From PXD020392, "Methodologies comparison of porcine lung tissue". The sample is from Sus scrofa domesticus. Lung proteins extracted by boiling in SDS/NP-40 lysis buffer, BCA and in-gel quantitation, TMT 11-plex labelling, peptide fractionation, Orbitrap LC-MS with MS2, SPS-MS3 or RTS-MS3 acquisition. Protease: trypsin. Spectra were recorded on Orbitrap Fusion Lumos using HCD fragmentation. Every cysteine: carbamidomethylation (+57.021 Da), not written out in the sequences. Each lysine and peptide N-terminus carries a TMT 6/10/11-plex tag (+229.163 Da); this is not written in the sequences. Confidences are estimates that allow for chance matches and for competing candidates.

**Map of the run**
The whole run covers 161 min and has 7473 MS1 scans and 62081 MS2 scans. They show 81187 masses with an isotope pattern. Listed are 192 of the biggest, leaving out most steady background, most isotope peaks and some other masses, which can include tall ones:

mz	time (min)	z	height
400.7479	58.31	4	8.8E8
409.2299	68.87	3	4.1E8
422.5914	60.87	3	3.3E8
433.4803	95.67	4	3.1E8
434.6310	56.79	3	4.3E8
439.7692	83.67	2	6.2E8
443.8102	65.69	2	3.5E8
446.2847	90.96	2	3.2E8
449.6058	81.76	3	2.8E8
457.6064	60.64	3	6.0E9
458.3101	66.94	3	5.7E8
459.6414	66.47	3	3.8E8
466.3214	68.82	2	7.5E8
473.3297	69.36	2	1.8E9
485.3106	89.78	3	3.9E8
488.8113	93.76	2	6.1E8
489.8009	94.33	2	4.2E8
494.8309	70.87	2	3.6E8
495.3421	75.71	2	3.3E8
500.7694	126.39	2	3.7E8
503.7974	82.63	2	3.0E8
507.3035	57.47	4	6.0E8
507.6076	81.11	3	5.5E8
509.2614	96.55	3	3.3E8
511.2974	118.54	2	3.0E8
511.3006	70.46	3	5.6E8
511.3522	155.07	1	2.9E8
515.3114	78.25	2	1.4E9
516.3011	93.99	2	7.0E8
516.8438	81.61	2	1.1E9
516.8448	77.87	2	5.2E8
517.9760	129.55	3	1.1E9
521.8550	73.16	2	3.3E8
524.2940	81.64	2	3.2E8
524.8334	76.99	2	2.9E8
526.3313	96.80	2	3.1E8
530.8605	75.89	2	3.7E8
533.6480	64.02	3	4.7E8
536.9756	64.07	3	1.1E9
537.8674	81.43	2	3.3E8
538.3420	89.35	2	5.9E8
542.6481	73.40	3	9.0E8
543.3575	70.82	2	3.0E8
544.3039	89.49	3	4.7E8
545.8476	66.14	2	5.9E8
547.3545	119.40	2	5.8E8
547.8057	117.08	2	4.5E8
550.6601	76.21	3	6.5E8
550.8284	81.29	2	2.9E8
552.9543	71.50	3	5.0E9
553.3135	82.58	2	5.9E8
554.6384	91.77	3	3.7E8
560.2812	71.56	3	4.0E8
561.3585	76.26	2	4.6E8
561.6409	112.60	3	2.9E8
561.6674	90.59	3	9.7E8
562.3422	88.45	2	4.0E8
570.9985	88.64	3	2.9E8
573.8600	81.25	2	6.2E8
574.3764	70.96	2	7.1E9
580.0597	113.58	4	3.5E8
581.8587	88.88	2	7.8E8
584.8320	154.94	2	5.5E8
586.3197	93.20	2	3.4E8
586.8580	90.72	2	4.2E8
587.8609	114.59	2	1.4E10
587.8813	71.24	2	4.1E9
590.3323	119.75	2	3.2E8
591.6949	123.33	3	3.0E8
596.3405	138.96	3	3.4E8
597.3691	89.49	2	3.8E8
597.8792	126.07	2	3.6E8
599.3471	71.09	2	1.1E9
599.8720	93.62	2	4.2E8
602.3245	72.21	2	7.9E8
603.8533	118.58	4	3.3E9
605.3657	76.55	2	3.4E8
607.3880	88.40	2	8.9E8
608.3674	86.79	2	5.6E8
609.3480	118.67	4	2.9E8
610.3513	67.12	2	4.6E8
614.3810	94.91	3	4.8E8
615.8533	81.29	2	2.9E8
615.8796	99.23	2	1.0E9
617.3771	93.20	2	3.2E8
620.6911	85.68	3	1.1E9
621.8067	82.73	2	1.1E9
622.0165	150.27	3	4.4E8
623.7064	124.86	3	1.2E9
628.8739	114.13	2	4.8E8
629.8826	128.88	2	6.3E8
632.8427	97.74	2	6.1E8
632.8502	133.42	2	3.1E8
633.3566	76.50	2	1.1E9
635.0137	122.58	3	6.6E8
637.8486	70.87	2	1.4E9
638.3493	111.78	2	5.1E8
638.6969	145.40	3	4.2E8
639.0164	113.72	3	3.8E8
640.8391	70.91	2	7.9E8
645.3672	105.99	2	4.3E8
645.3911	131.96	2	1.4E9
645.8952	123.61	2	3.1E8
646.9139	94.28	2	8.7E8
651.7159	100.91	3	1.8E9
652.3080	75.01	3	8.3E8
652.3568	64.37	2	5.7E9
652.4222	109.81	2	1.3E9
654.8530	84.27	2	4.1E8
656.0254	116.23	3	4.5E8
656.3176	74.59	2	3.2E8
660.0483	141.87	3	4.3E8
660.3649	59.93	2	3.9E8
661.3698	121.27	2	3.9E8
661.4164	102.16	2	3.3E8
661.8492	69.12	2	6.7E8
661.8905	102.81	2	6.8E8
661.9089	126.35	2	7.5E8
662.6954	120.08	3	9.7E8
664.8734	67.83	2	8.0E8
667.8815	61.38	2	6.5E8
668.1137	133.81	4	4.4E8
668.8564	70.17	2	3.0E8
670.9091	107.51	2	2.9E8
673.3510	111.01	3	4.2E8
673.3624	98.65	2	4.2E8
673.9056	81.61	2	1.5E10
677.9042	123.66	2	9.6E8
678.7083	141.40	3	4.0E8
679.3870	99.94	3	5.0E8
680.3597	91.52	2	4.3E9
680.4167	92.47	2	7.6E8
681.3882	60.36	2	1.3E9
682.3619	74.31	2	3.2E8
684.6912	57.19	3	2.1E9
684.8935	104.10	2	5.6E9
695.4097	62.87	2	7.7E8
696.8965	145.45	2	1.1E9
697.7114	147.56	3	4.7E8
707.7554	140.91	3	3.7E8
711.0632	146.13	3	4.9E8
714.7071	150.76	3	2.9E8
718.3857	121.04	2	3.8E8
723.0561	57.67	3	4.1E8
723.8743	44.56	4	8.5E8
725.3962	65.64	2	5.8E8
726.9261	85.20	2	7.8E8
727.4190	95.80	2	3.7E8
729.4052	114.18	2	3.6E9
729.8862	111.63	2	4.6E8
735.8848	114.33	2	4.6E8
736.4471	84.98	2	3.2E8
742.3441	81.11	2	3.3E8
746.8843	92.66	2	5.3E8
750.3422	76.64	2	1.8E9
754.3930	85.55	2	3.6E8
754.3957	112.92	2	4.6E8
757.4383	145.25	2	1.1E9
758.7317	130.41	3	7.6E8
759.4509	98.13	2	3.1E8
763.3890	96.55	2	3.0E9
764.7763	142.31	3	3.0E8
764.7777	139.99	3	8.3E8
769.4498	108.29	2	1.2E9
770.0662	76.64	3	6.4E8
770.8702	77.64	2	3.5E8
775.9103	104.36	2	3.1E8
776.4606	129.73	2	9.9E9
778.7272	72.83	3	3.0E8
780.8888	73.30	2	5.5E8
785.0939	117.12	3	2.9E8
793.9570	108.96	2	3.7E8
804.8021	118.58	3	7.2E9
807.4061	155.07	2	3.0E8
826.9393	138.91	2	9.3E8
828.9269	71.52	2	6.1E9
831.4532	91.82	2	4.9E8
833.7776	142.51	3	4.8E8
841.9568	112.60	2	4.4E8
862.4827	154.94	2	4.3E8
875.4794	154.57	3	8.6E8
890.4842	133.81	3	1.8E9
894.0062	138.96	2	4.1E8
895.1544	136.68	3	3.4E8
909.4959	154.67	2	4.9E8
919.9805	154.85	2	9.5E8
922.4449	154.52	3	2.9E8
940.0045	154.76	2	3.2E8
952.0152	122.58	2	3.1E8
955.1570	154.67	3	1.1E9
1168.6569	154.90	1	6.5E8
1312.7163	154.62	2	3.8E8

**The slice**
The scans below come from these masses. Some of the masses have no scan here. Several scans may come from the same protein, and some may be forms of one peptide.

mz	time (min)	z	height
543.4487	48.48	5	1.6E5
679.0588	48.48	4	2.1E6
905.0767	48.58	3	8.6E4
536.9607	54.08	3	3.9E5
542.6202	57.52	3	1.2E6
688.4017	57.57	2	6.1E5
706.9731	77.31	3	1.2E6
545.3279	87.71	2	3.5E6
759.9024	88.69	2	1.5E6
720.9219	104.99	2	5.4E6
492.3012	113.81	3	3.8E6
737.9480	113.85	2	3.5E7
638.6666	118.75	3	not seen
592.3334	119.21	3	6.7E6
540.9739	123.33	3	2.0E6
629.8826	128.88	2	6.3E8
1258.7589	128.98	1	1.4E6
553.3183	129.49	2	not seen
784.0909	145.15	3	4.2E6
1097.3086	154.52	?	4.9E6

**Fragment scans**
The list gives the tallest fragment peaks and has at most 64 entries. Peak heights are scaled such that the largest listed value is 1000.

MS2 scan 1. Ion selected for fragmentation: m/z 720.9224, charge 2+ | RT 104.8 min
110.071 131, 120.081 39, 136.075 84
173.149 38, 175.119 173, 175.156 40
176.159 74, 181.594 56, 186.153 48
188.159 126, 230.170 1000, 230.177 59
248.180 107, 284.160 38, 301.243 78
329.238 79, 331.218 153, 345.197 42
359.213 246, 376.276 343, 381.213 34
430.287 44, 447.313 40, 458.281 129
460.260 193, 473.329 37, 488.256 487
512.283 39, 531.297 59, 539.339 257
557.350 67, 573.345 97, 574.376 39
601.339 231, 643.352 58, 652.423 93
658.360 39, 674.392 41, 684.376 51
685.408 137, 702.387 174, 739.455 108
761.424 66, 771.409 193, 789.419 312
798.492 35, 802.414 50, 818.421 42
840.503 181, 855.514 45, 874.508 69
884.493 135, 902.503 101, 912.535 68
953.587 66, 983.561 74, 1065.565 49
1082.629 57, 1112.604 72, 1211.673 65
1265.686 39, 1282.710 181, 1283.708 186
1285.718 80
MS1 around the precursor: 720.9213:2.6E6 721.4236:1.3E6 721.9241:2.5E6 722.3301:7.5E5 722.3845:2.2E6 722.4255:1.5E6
Peptide call: VEVQIGGPGSLR (confidence 98%)
Fragment assignments:
* 175.119 = y1+
* 230.170 = intact tag
* 301.243 = a1+
* 329.238 = b1+
* 430.287 = a2+
* 458.281 = b2+
* 512.283 = y5-NH3+
* 539.339 = b3-H2O+
* 557.350 = b3+
* 643.352 = y7+
* 685.408 = b4+
* 798.492 = b5+
* 855.514 = b6+
* 884.493 = y9+
* 912.535 = b7+
* 983.561 = y10+
* 1112.604 = y11+
Probably mixed in: EEITSIYK (2+, m/z 720.92): y1+ 376.276, b2+ 488.256, b3+ 601.339, y3+ 652.423, b4+ 702.387, y4+ 739.455, b5+ 789.419, y5+ 840.503, b6+ 902.503, y6+ 953.587, b7+ 1065.565, y7+ 1082.629

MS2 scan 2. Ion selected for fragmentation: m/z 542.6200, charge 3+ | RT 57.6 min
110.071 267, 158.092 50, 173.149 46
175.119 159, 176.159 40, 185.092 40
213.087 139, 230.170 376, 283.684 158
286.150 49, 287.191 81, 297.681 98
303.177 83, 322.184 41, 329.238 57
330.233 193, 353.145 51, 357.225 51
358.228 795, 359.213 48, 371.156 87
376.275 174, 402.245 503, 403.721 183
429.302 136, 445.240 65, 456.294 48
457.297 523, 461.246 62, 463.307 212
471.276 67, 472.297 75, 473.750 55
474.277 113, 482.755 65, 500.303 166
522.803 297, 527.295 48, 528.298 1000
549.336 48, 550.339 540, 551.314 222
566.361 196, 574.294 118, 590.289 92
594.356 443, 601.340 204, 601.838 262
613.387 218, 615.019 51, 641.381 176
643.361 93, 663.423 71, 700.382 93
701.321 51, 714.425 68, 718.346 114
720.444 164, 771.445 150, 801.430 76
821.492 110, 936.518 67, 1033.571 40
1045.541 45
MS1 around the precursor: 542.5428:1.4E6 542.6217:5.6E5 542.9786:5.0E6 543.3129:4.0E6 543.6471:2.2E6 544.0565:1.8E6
Peptide call: ELELGHQEAQSR (confidence 85%)
Fragment assignments:
* 110.071 = Imm-H
* 158.092 = y1-NH3+
* 175.119 = y1+
* 230.170 = intact tag
* 359.213 = b1+
* 461.246 = y4+
* 472.297 = b2+
* 590.289 = y5+
* 601.340 = b3+
* 701.321 = y6-NH3+
* 714.425 = b4+
* 718.346 = y6+
* 771.445 = b5+
Probably mixed in: QVHPDTGISSK (3+, m/z 542.98): y1+ 376.275, b2+ 457.297, y2+ 463.307, y3+ 550.339, b3+ 594.356, y4+ 663.423, y5+ 720.444, y6+ 821.492, y7+ 936.518, y8+ 1033.571

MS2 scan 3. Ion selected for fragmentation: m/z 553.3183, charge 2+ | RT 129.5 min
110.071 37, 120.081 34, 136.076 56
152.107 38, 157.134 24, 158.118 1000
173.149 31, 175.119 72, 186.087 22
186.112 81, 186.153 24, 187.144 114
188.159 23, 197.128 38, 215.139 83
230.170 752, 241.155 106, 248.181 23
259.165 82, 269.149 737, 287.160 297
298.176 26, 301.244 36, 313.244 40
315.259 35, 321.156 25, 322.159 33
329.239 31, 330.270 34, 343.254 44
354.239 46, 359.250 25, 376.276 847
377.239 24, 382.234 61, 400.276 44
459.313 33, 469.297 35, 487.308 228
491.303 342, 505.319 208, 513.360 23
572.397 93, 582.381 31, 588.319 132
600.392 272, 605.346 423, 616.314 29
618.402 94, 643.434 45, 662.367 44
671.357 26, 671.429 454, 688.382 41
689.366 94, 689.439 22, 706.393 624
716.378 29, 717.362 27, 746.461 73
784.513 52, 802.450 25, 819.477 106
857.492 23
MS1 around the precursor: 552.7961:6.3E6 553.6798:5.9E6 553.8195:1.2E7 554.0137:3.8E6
Peptide call: unassigned

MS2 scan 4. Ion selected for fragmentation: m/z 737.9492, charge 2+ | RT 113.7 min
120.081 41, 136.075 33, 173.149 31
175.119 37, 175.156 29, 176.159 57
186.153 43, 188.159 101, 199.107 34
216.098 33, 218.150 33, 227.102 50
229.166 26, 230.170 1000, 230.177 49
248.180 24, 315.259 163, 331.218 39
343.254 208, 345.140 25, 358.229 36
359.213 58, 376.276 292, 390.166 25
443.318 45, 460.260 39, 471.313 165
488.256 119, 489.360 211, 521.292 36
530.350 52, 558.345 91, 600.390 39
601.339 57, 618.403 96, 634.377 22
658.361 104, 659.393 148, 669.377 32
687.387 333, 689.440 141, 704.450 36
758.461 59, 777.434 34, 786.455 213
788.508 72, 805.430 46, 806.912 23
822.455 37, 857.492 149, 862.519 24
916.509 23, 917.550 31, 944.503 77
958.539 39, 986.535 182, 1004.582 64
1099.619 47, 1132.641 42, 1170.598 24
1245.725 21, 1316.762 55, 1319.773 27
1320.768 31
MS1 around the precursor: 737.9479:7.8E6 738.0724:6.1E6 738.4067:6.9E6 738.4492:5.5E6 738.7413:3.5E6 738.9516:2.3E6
Peptide call: LQSEVAELK (confidence 99%)
Fragment assignments:
* 216.098 = QS internal
* 230.170 = intact tag
* 315.259 = a1+
* 343.254 = b1+
* 345.140 = QSE internal
* 376.276 = y1+
* 443.318 = a2+
* 471.313 = b2+
* 489.360 = y2+
* 530.350 = a3+
* 558.345 = b3+
* 600.390 = y3-H2O+
* 618.403 = y3+
* 659.393 = a4+
* 669.377 = b4-H2O+
* 687.387 = b4+
* 689.440 = y4+
* 758.461 = a5+
* 786.455 = b5+
* 788.508 = y5+
* 857.492 = b6+
* 917.550 = y6+
* 958.539 = a7+
* 986.535 = b7+
* 1004.582 = y7+
* 1099.619 = b8+
* 1132.641 = y8+
Probably mixed in: EELGFRPEYSASQLK (3+, m/z 738.07): b2+ 488.256, b3+ 601.339, b4+ 658.361, y4+ 704.450, b5+ 805.430, y6+ 862.519

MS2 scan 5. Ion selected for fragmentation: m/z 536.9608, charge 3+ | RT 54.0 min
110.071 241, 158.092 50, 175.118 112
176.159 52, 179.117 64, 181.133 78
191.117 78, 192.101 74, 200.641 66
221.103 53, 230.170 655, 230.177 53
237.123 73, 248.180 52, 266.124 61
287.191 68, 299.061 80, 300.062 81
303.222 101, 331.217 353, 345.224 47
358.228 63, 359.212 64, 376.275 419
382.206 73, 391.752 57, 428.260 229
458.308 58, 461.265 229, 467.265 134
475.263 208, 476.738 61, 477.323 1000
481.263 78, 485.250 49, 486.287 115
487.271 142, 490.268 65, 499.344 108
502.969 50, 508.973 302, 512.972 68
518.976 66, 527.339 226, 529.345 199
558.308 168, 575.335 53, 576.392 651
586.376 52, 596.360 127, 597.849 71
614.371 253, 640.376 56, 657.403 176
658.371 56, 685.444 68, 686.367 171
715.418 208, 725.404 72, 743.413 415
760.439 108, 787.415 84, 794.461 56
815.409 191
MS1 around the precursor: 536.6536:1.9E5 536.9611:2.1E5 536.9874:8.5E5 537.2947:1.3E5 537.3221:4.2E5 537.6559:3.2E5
Peptide call: EQAQEHQALLGR (confidence 99%)
Fragment assignments:
* 110.071 = Imm-H
* 158.092 = y1-NH3+
* 175.118 = y1+
* 230.170 = intact tag
* 331.217 = a1+
* 345.224 = y3+
* 359.212 = b1+
* 458.308 = y4+
* 476.738 = b6++
* 487.271 = b2+
* 529.345 = y5+
* 558.308 = b3+
* 640.376 = y6-NH3+
* 657.403 = y6+
* 658.371 = a4+
* 686.367 = b4+
* 787.415 = a5+
* 794.461 = y7+
* 815.409 = b5+

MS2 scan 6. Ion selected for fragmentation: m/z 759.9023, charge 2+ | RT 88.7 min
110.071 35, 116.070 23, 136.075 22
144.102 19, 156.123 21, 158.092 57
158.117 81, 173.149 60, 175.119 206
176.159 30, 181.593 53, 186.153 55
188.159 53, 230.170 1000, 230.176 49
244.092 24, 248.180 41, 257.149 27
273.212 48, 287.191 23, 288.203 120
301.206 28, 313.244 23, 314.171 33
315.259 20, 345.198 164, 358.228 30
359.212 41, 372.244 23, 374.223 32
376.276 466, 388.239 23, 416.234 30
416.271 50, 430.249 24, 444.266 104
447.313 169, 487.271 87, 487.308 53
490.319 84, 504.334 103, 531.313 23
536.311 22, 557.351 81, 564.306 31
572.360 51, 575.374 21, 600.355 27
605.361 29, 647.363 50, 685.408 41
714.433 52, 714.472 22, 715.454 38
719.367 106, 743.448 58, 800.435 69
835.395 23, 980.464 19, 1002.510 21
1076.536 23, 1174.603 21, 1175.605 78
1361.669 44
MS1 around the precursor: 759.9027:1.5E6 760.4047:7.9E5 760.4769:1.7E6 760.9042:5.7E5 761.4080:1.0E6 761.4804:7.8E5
Peptide call: DVLQDSNTELR (confidence 99%)
Fragment assignments:
* 158.092 = y1-NH3+
* 175.119 = y1+
* 230.170 = intact tag
* 288.203 = y2+
* 345.198 = b1+
* 416.271 = a2+
* 444.266 = b2+
* 557.351 = b3+
* 685.408 = b4+
* 719.367 = y6+
* 800.435 = b5+
* 1174.603 = y10+

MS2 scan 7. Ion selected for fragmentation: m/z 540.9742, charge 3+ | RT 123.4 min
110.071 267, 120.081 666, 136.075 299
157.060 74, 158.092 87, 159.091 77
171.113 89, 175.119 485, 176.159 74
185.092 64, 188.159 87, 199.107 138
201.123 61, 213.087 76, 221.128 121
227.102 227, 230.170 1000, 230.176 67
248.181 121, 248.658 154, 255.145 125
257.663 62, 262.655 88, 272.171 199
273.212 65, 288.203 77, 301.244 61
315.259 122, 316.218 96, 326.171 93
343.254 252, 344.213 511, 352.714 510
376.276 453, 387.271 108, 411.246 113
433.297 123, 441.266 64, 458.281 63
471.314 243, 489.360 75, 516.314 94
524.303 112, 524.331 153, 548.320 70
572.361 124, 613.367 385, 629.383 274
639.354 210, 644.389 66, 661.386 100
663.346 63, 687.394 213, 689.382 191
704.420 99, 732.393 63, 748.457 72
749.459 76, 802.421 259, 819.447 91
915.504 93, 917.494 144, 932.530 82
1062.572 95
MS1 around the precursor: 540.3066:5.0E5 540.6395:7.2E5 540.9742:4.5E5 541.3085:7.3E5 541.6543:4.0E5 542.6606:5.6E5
Peptide call: NPTFLDYIRPR (confidence 99%)
Fragment assignments:
* 120.081 = Imm-F
* 136.075 = Imm-Y
* 158.092 = y1-NH3+
* 171.113 = PT-CO internal
* 175.119 = y1+
* 199.107 = PT internal
* 230.170 = intact tag
* 255.145 = y2-NH3+
* 272.171 = y2+
* 316.218 = a1+
* 344.213 = b1+
* 352.714 = y5++
* 411.246 = y3-NH3+
* 441.266 = b2+
* 524.303 = b3-H2O+
* 524.331 = y4-NH3+
* 639.354 = y10++
* 661.386 = a4+
* 687.394 = y5-NH3+
* 689.382 = b4+
* 704.420 = y5+
* 802.421 = y6-NH3+
* 819.447 = y6+
* 915.504 = y7-NH3+
* 917.494 = b6+
* 932.530 = y7+
* 1062.572 = y8-NH3+

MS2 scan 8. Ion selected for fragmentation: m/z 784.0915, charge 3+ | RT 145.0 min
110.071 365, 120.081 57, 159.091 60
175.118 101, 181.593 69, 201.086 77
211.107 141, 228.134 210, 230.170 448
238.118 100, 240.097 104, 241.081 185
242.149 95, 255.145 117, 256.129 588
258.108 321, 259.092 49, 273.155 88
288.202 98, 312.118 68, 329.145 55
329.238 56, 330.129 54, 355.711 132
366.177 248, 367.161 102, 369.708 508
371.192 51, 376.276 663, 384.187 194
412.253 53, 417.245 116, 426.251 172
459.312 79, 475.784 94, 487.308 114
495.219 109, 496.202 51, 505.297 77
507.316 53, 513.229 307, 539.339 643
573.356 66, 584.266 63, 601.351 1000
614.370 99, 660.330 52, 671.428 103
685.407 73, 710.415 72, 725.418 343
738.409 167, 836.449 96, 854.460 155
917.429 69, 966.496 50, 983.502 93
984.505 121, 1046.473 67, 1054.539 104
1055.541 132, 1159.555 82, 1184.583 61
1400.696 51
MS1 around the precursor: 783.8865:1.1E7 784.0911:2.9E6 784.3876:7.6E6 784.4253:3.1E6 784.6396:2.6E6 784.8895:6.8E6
Peptide call: GSLNHLVLQLEQEQDELR (confidence 99%)
Fragment assignments:
* 110.071 = Imm-H
* 175.118 = y1+
* 230.170 = intact tag
* 288.202 = y2+
* 369.708 = b5++
* 371.192 = QLE internal
* 417.245 = y3+
* 426.251 = b6++
* 459.312 = a3+
* 475.784 = b7++
* 487.308 = b3+
* 573.356 = a4+
* 601.351 = b4+
* 660.330 = y5+
* 710.415 = a5+
* 738.409 = b5+
* 917.429 = y7+
* 1046.473 = y8+
* 1159.555 = y9+
* 1400.696 = y11+

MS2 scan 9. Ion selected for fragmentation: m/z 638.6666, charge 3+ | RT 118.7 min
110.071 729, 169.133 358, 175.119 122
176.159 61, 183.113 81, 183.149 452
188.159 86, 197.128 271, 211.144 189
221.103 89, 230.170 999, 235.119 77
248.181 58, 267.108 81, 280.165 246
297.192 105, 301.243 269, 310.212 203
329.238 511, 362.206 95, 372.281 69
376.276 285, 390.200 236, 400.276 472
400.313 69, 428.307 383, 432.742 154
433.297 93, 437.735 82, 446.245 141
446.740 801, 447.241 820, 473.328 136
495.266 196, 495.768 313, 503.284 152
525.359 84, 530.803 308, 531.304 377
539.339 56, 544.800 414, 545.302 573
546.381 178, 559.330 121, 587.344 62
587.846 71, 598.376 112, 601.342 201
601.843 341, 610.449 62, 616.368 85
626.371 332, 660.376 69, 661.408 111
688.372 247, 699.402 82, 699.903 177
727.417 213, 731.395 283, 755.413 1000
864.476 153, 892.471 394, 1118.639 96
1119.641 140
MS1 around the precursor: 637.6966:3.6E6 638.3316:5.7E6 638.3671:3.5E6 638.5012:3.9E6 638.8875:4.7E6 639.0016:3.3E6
Peptide call: SELEHSVDLEEALGR picked at isotope +1 (confidence 40%)
Fragment assignments:
* 110.071 = Imm-H
* 175.119 = y1+
* 230.170 = intact tag
* 446.245 = b2+
* 545.302 = y5+
* 559.330 = b3+
* 660.376 = a4+
* 688.372 = b4+

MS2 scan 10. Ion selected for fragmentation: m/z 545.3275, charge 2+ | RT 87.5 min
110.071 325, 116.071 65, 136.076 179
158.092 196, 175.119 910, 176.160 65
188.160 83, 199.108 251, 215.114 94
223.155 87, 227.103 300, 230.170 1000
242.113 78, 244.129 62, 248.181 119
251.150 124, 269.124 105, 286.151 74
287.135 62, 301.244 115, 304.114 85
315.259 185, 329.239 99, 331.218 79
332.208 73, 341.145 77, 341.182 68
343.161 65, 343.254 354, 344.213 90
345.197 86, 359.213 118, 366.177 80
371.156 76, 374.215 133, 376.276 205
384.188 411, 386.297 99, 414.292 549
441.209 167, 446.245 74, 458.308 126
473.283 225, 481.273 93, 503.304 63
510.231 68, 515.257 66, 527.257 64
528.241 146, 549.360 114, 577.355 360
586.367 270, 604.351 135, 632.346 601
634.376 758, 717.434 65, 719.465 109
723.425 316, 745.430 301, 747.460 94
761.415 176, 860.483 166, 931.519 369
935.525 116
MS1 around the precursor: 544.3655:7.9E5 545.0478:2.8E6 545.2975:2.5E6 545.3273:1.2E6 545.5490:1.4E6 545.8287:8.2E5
Peptide call: VSSELLGR (confidence 99%)
Fragment assignments:
* 158.092 = y1-NH3+
* 175.119 = y1+
* 215.114 = y2-NH3+
* 230.170 = intact tag
* 301.244 = a1+
* 304.114 = SSE internal
* 329.239 = b1+
* 458.308 = y4+
* 503.304 = b3+
* 604.351 = a4+
* 632.346 = b4+
* 717.434 = a5+
* 745.430 = b5+
* 761.415 = y7+
Probably mixed in: LAYGITPENEHHLVAQR (4+, m/z 545.05): y3+ 374.215, b2+ 414.292, y4+ 473.283, b3+ 577.355, y5+ 586.367, b4+ 634.376, y6+ 723.425, b5+ 747.460, y7+ 860.483

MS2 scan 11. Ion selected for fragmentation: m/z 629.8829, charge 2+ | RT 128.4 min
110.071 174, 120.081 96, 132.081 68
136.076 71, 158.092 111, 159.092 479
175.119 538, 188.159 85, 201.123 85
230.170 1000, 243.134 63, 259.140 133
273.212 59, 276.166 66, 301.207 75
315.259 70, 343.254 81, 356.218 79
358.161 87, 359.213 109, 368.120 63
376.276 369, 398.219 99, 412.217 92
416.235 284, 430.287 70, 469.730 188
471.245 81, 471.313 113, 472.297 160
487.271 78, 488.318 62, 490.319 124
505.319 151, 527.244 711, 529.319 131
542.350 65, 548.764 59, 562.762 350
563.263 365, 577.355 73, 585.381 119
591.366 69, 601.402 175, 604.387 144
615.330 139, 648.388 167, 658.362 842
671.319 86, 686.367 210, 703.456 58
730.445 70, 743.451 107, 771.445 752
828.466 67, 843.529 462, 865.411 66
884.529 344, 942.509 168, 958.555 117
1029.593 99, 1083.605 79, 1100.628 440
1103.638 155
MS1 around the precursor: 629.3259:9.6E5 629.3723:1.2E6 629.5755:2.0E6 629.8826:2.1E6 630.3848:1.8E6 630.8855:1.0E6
Peptide call: ADLELLVTR (confidence 99%)
Fragment assignments:
* 158.092 = y1-NH3+
* 175.119 = y1+
* 230.170 = intact tag
* 259.140 = y2-NH3+
* 273.212 = a1+
* 276.166 = y2+
* 301.207 = b1+
* 356.218 = LEL internal
* 358.161 = DLE internal
* 398.219 = b2-H2O+
* 416.235 = b2+
* 471.245 = DLEL internal
* 488.318 = y4+
* 529.319 = b3+
* 601.402 = y5+
* 658.362 = b4+
* 730.445 = y6+
* 743.451 = a5+
* 771.445 = b5+
* 843.529 = y7+
* 884.529 = b6+
* 958.555 = y8+
Probably mixed in: EILQDGGLQVVEK (3+, m/z 629.37): y1+ 376.276, b2+ 472.297, y2+ 505.319, b3+ 585.381, y3+ 604.387, y4+ 703.456, b5+ 828.466, b7+ 942.509

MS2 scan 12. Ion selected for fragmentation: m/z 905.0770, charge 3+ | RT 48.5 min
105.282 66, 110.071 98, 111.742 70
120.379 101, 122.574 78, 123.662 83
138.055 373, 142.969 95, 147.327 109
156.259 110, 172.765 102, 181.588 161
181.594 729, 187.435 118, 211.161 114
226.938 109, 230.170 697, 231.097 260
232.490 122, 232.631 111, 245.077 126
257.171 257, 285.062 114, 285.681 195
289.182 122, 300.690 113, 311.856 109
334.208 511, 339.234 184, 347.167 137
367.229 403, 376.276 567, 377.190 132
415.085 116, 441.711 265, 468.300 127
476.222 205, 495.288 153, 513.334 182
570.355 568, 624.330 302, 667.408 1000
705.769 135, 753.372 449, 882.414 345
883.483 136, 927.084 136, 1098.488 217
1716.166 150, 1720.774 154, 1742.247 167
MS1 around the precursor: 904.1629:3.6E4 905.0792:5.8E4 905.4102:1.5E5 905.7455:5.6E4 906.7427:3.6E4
Peptide call: HQEEESETEEDEEDTPGHK (confidence 99%)
Fragment assignments:
* 110.071 = Imm-H
* 230.170 = intact tag
* 231.097 = ET internal
* 245.077 = ED internal
* 257.171 = y2++
* 285.681 = y3++
* 334.208 = y4++
* 339.234 = a1+
* 367.229 = b1+
* 376.276 = y1+
* 377.190 = b4++
* 441.711 = b5++
* 476.222 = b6-H2O++
* 495.288 = b2+
* 513.334 = y2+
* 570.355 = y3+
* 624.330 = b3+
* 667.408 = y4+
* 753.372 = b4+
* 882.414 = b5+
* 883.483 = y6+
* 1098.488 = b7+

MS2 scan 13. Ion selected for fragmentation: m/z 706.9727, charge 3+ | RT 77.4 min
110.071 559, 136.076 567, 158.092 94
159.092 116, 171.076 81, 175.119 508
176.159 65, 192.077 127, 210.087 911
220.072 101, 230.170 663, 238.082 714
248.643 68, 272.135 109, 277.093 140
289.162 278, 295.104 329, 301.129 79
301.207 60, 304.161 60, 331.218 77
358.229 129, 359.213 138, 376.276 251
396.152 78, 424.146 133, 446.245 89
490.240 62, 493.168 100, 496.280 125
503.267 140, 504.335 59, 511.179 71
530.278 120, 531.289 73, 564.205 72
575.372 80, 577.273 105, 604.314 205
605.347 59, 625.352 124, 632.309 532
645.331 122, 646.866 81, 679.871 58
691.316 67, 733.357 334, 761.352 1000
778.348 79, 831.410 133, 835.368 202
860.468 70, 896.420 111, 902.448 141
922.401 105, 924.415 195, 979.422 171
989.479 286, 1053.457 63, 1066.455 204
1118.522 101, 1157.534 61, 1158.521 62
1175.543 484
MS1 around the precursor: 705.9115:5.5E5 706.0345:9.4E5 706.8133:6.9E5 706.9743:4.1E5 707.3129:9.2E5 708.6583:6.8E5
Peptide call: ESGEEYESGSGSNSWER (confidence 99%)
Fragment assignments:
* 136.076 = Imm-Y
* 158.092 = y1-NH3+
* 159.092 = Imm-W
* 175.119 = y1+
* 230.170 = intact tag
* 304.161 = y2+
* 331.218 = a1+
* 359.213 = b1+
* 446.245 = b2+
* 490.240 = y3+
* 503.267 = b3+
* 577.273 = y4+
* 604.314 = a4+
* 632.309 = b4+
* 691.316 = y5+
* 733.357 = a5+
* 761.352 = b5+
* 778.348 = y6+
* 835.368 = y7+
* 896.420 = a6+
* 922.401 = y8+
* 924.415 = b6+
* 979.422 = y9+
* 1053.457 = b7+
* 1066.455 = y10+

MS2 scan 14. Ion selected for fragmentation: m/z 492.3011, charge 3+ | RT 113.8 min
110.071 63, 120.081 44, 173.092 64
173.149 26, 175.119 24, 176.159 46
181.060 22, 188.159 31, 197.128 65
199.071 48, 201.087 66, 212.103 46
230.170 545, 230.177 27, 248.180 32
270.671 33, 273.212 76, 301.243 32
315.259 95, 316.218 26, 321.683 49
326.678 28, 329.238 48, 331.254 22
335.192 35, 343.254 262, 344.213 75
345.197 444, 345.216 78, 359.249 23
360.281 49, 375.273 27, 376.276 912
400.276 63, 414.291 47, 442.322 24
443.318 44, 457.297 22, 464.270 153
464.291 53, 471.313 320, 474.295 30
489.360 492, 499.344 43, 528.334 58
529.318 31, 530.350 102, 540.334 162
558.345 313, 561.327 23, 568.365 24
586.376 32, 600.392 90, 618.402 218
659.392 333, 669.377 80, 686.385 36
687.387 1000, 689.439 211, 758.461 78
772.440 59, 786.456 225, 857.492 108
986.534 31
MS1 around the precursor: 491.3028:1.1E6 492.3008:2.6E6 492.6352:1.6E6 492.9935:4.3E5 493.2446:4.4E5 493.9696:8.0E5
The same neutral mass as scan 4, at another charge and at about the same time. Recurring here: that scan's b4+, b5+, b6+, b7+, y1+, y2+, y3+ and y4+.
Peptide call: LQSEVAELK (confidence 99%)
Fragment assignments:
* 173.092 = AE-CO internal
* 201.087 = AE internal
* 230.170 = intact tag
* 315.259 = a1+
* 343.254 = b1+
* 359.249 = y1-NH3+
* 376.276 = y1+
* 443.318 = a2+
* 471.313 = b2+
* 489.360 = y2+
* 530.350 = a3+
* 540.334 = b3-H2O+
* 558.345 = b3+
* 600.392 = y3-H2O+
* 618.402 = y3+
* 659.392 = a4+
* 669.377 = b4-H2O+
* 687.387 = b4+
* 689.439 = y4+
* 758.461 = a5+
* 786.456 = b5+
* 857.492 = b6+
* 986.534 = b7+

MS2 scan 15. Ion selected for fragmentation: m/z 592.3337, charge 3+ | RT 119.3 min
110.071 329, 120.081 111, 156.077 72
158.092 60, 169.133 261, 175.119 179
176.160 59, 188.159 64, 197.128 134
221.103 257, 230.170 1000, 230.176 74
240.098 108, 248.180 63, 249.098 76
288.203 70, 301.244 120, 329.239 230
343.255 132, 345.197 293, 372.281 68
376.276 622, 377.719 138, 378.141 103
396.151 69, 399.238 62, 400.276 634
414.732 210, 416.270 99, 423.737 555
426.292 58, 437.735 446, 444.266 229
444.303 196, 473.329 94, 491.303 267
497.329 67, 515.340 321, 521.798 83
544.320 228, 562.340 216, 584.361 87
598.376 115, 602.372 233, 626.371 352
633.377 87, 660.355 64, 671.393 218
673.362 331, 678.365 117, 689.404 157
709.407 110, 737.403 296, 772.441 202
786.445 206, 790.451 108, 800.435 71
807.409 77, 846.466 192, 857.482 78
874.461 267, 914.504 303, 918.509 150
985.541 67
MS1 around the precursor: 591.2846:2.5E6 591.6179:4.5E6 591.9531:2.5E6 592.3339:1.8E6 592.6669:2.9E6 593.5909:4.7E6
Peptide call: LTASSTAGALEQQLR (confidence 99%)
Fragment assignments:
* 158.092 = y1-NH3+
* 175.119 = y1+
* 230.170 = intact tag
* 288.203 = y2+
* 343.255 = b1+
* 399.238 = y3-NH3+
* 426.292 = b2-H2O+
* 444.303 = b2+
* 497.329 = b3-H2O+
* 515.340 = b3+
* 544.320 = y4+
* 584.361 = b4-H2O+
* 602.372 = b4+
* 671.393 = b5-H2O+
* 673.362 = y5+
* 689.404 = b5+
* 772.441 = b6-H2O+
* 786.445 = y6+
* 790.451 = b6+
* 857.482 = y7+
* 914.504 = y8+
* 918.509 = b8+
* 985.541 = y9+

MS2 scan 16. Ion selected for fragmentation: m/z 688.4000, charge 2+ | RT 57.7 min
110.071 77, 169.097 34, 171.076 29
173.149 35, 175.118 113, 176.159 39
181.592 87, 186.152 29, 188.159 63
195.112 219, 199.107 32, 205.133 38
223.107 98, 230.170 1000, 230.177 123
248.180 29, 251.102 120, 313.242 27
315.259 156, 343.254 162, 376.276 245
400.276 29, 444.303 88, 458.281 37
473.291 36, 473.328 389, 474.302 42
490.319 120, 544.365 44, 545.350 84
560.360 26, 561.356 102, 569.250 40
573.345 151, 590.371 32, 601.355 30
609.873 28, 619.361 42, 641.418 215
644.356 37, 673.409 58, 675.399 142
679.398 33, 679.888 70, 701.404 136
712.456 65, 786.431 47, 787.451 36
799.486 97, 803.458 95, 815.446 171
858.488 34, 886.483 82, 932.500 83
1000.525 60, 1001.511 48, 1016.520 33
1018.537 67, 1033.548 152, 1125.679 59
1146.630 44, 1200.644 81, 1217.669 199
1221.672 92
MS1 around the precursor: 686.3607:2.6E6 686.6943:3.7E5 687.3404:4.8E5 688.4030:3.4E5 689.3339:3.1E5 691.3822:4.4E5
Peptide call: LTEQNANK (confidence 99%)
Fragment assignments:
* 230.170 = intact tag
* 315.259 = a1+
* 343.254 = b1+
* 376.276 = y1+
* 444.303 = b2+
* 473.291 = y2-NH3+
* 490.319 = y2+
* 545.350 = a3+
* 561.356 = y3+
* 573.345 = b3+
* 673.409 = a4+
* 675.399 = y4+
* 679.398 = p-H2O++
* 679.888 = p-NH3++
* 701.404 = b4+
* 786.431 = y5-NH3+
* 787.451 = a5+
* 803.458 = y5+
* 815.446 = b5+
* 858.488 = a6+
* 886.483 = b6+
* 932.500 = y6+
* 1000.525 = b7+
* 1016.520 = y7-NH3+
* 1033.548 = y7+

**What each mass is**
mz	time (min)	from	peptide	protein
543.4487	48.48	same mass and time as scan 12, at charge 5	HQEEESETEEDEEDTPGHK	FLG2 of Homo sapiens, a contaminant
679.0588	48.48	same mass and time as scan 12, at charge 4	HQEEESETEEDEEDTPGHK	FLG2 of Homo sapiens, a contaminant
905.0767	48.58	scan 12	HQEEESETEEDEEDTPGHK	FLG2 of Homo sapiens, a contaminant
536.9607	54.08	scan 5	EQAQEHQALLGR	Rootletin-like coiled-coil domain-containing protein (A0A4X1T0X8)
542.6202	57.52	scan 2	ELELGHQEAQSR	Rootletin-like coiled-coil domain-containing protein (A0A4X1T0X8)
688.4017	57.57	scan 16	LTEQNANK	Rootletin-like coiled-coil domain-containing protein (A0A4X1T0X8)
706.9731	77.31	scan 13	ESGEEYESGSGSNSWER	FLG2 of Homo sapiens, a contaminant
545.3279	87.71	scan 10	VSSELLGR	Rootletin-like coiled-coil domain-containing protein (A0A4X1T0X8)
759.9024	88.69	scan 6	DVLQDSNTELR	Rootletin-like coiled-coil domain-containing protein (A0A4X1T0X8)
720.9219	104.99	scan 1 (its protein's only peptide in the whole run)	VEVQIGGPGSLR	Lysyl oxidase homolog (A0A8D1FPB2) (rests on one peptide)
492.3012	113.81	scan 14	LQSEVAELK	IST1
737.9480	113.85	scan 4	LQSEVAELK	IST1
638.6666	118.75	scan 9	SELEHSVDLEEALGR picked at isotope +1 (only a guess)	Rootletin-like coiled-coil domain-containing protein (A0A4X1T0X8), if the peptide is right
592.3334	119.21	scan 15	LTASSTAGALEQQLR	Rootletin-like coiled-coil domain-containing protein (A0A4X1T0X8)
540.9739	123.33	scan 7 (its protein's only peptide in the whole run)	NPTFLDYIRPR	SOAT1 (rests on one peptide)
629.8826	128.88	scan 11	ADLELLVTR	Rootletin-like coiled-coil domain-containing protein (A0A4X1T0X8)
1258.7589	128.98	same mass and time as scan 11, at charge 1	ADLELLVTR	Rootletin-like coiled-coil domain-containing protein (A0A4X1T0X8)
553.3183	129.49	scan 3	unlabelled	-
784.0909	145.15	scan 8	GSLNHLVLQLEQEQDELR	Rootletin-like coiled-coil domain-containing protein (A0A4X1T0X8)
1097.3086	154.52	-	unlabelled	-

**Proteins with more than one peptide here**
- Scans 2, 5, 6, 8, 10, 11, 15 and 16: 8 peptides of Rootletin-like coiled-coil domain-containing protein (A0A4X1T0X8). These scans cover residues 267-281, 315-322, 429-440, 453-460, 575-583, 610-627, 940-951 and 1055-1065 of its 1609 residues. Scan 9 may belong here too.
- Scans 12 and 13: 2 peptides of Filaggrin-2 (FLG2, Q5D862, Homo sapiens), a common contaminant. These scans cover residues 108-126 and 218-234 of its 2391 residues.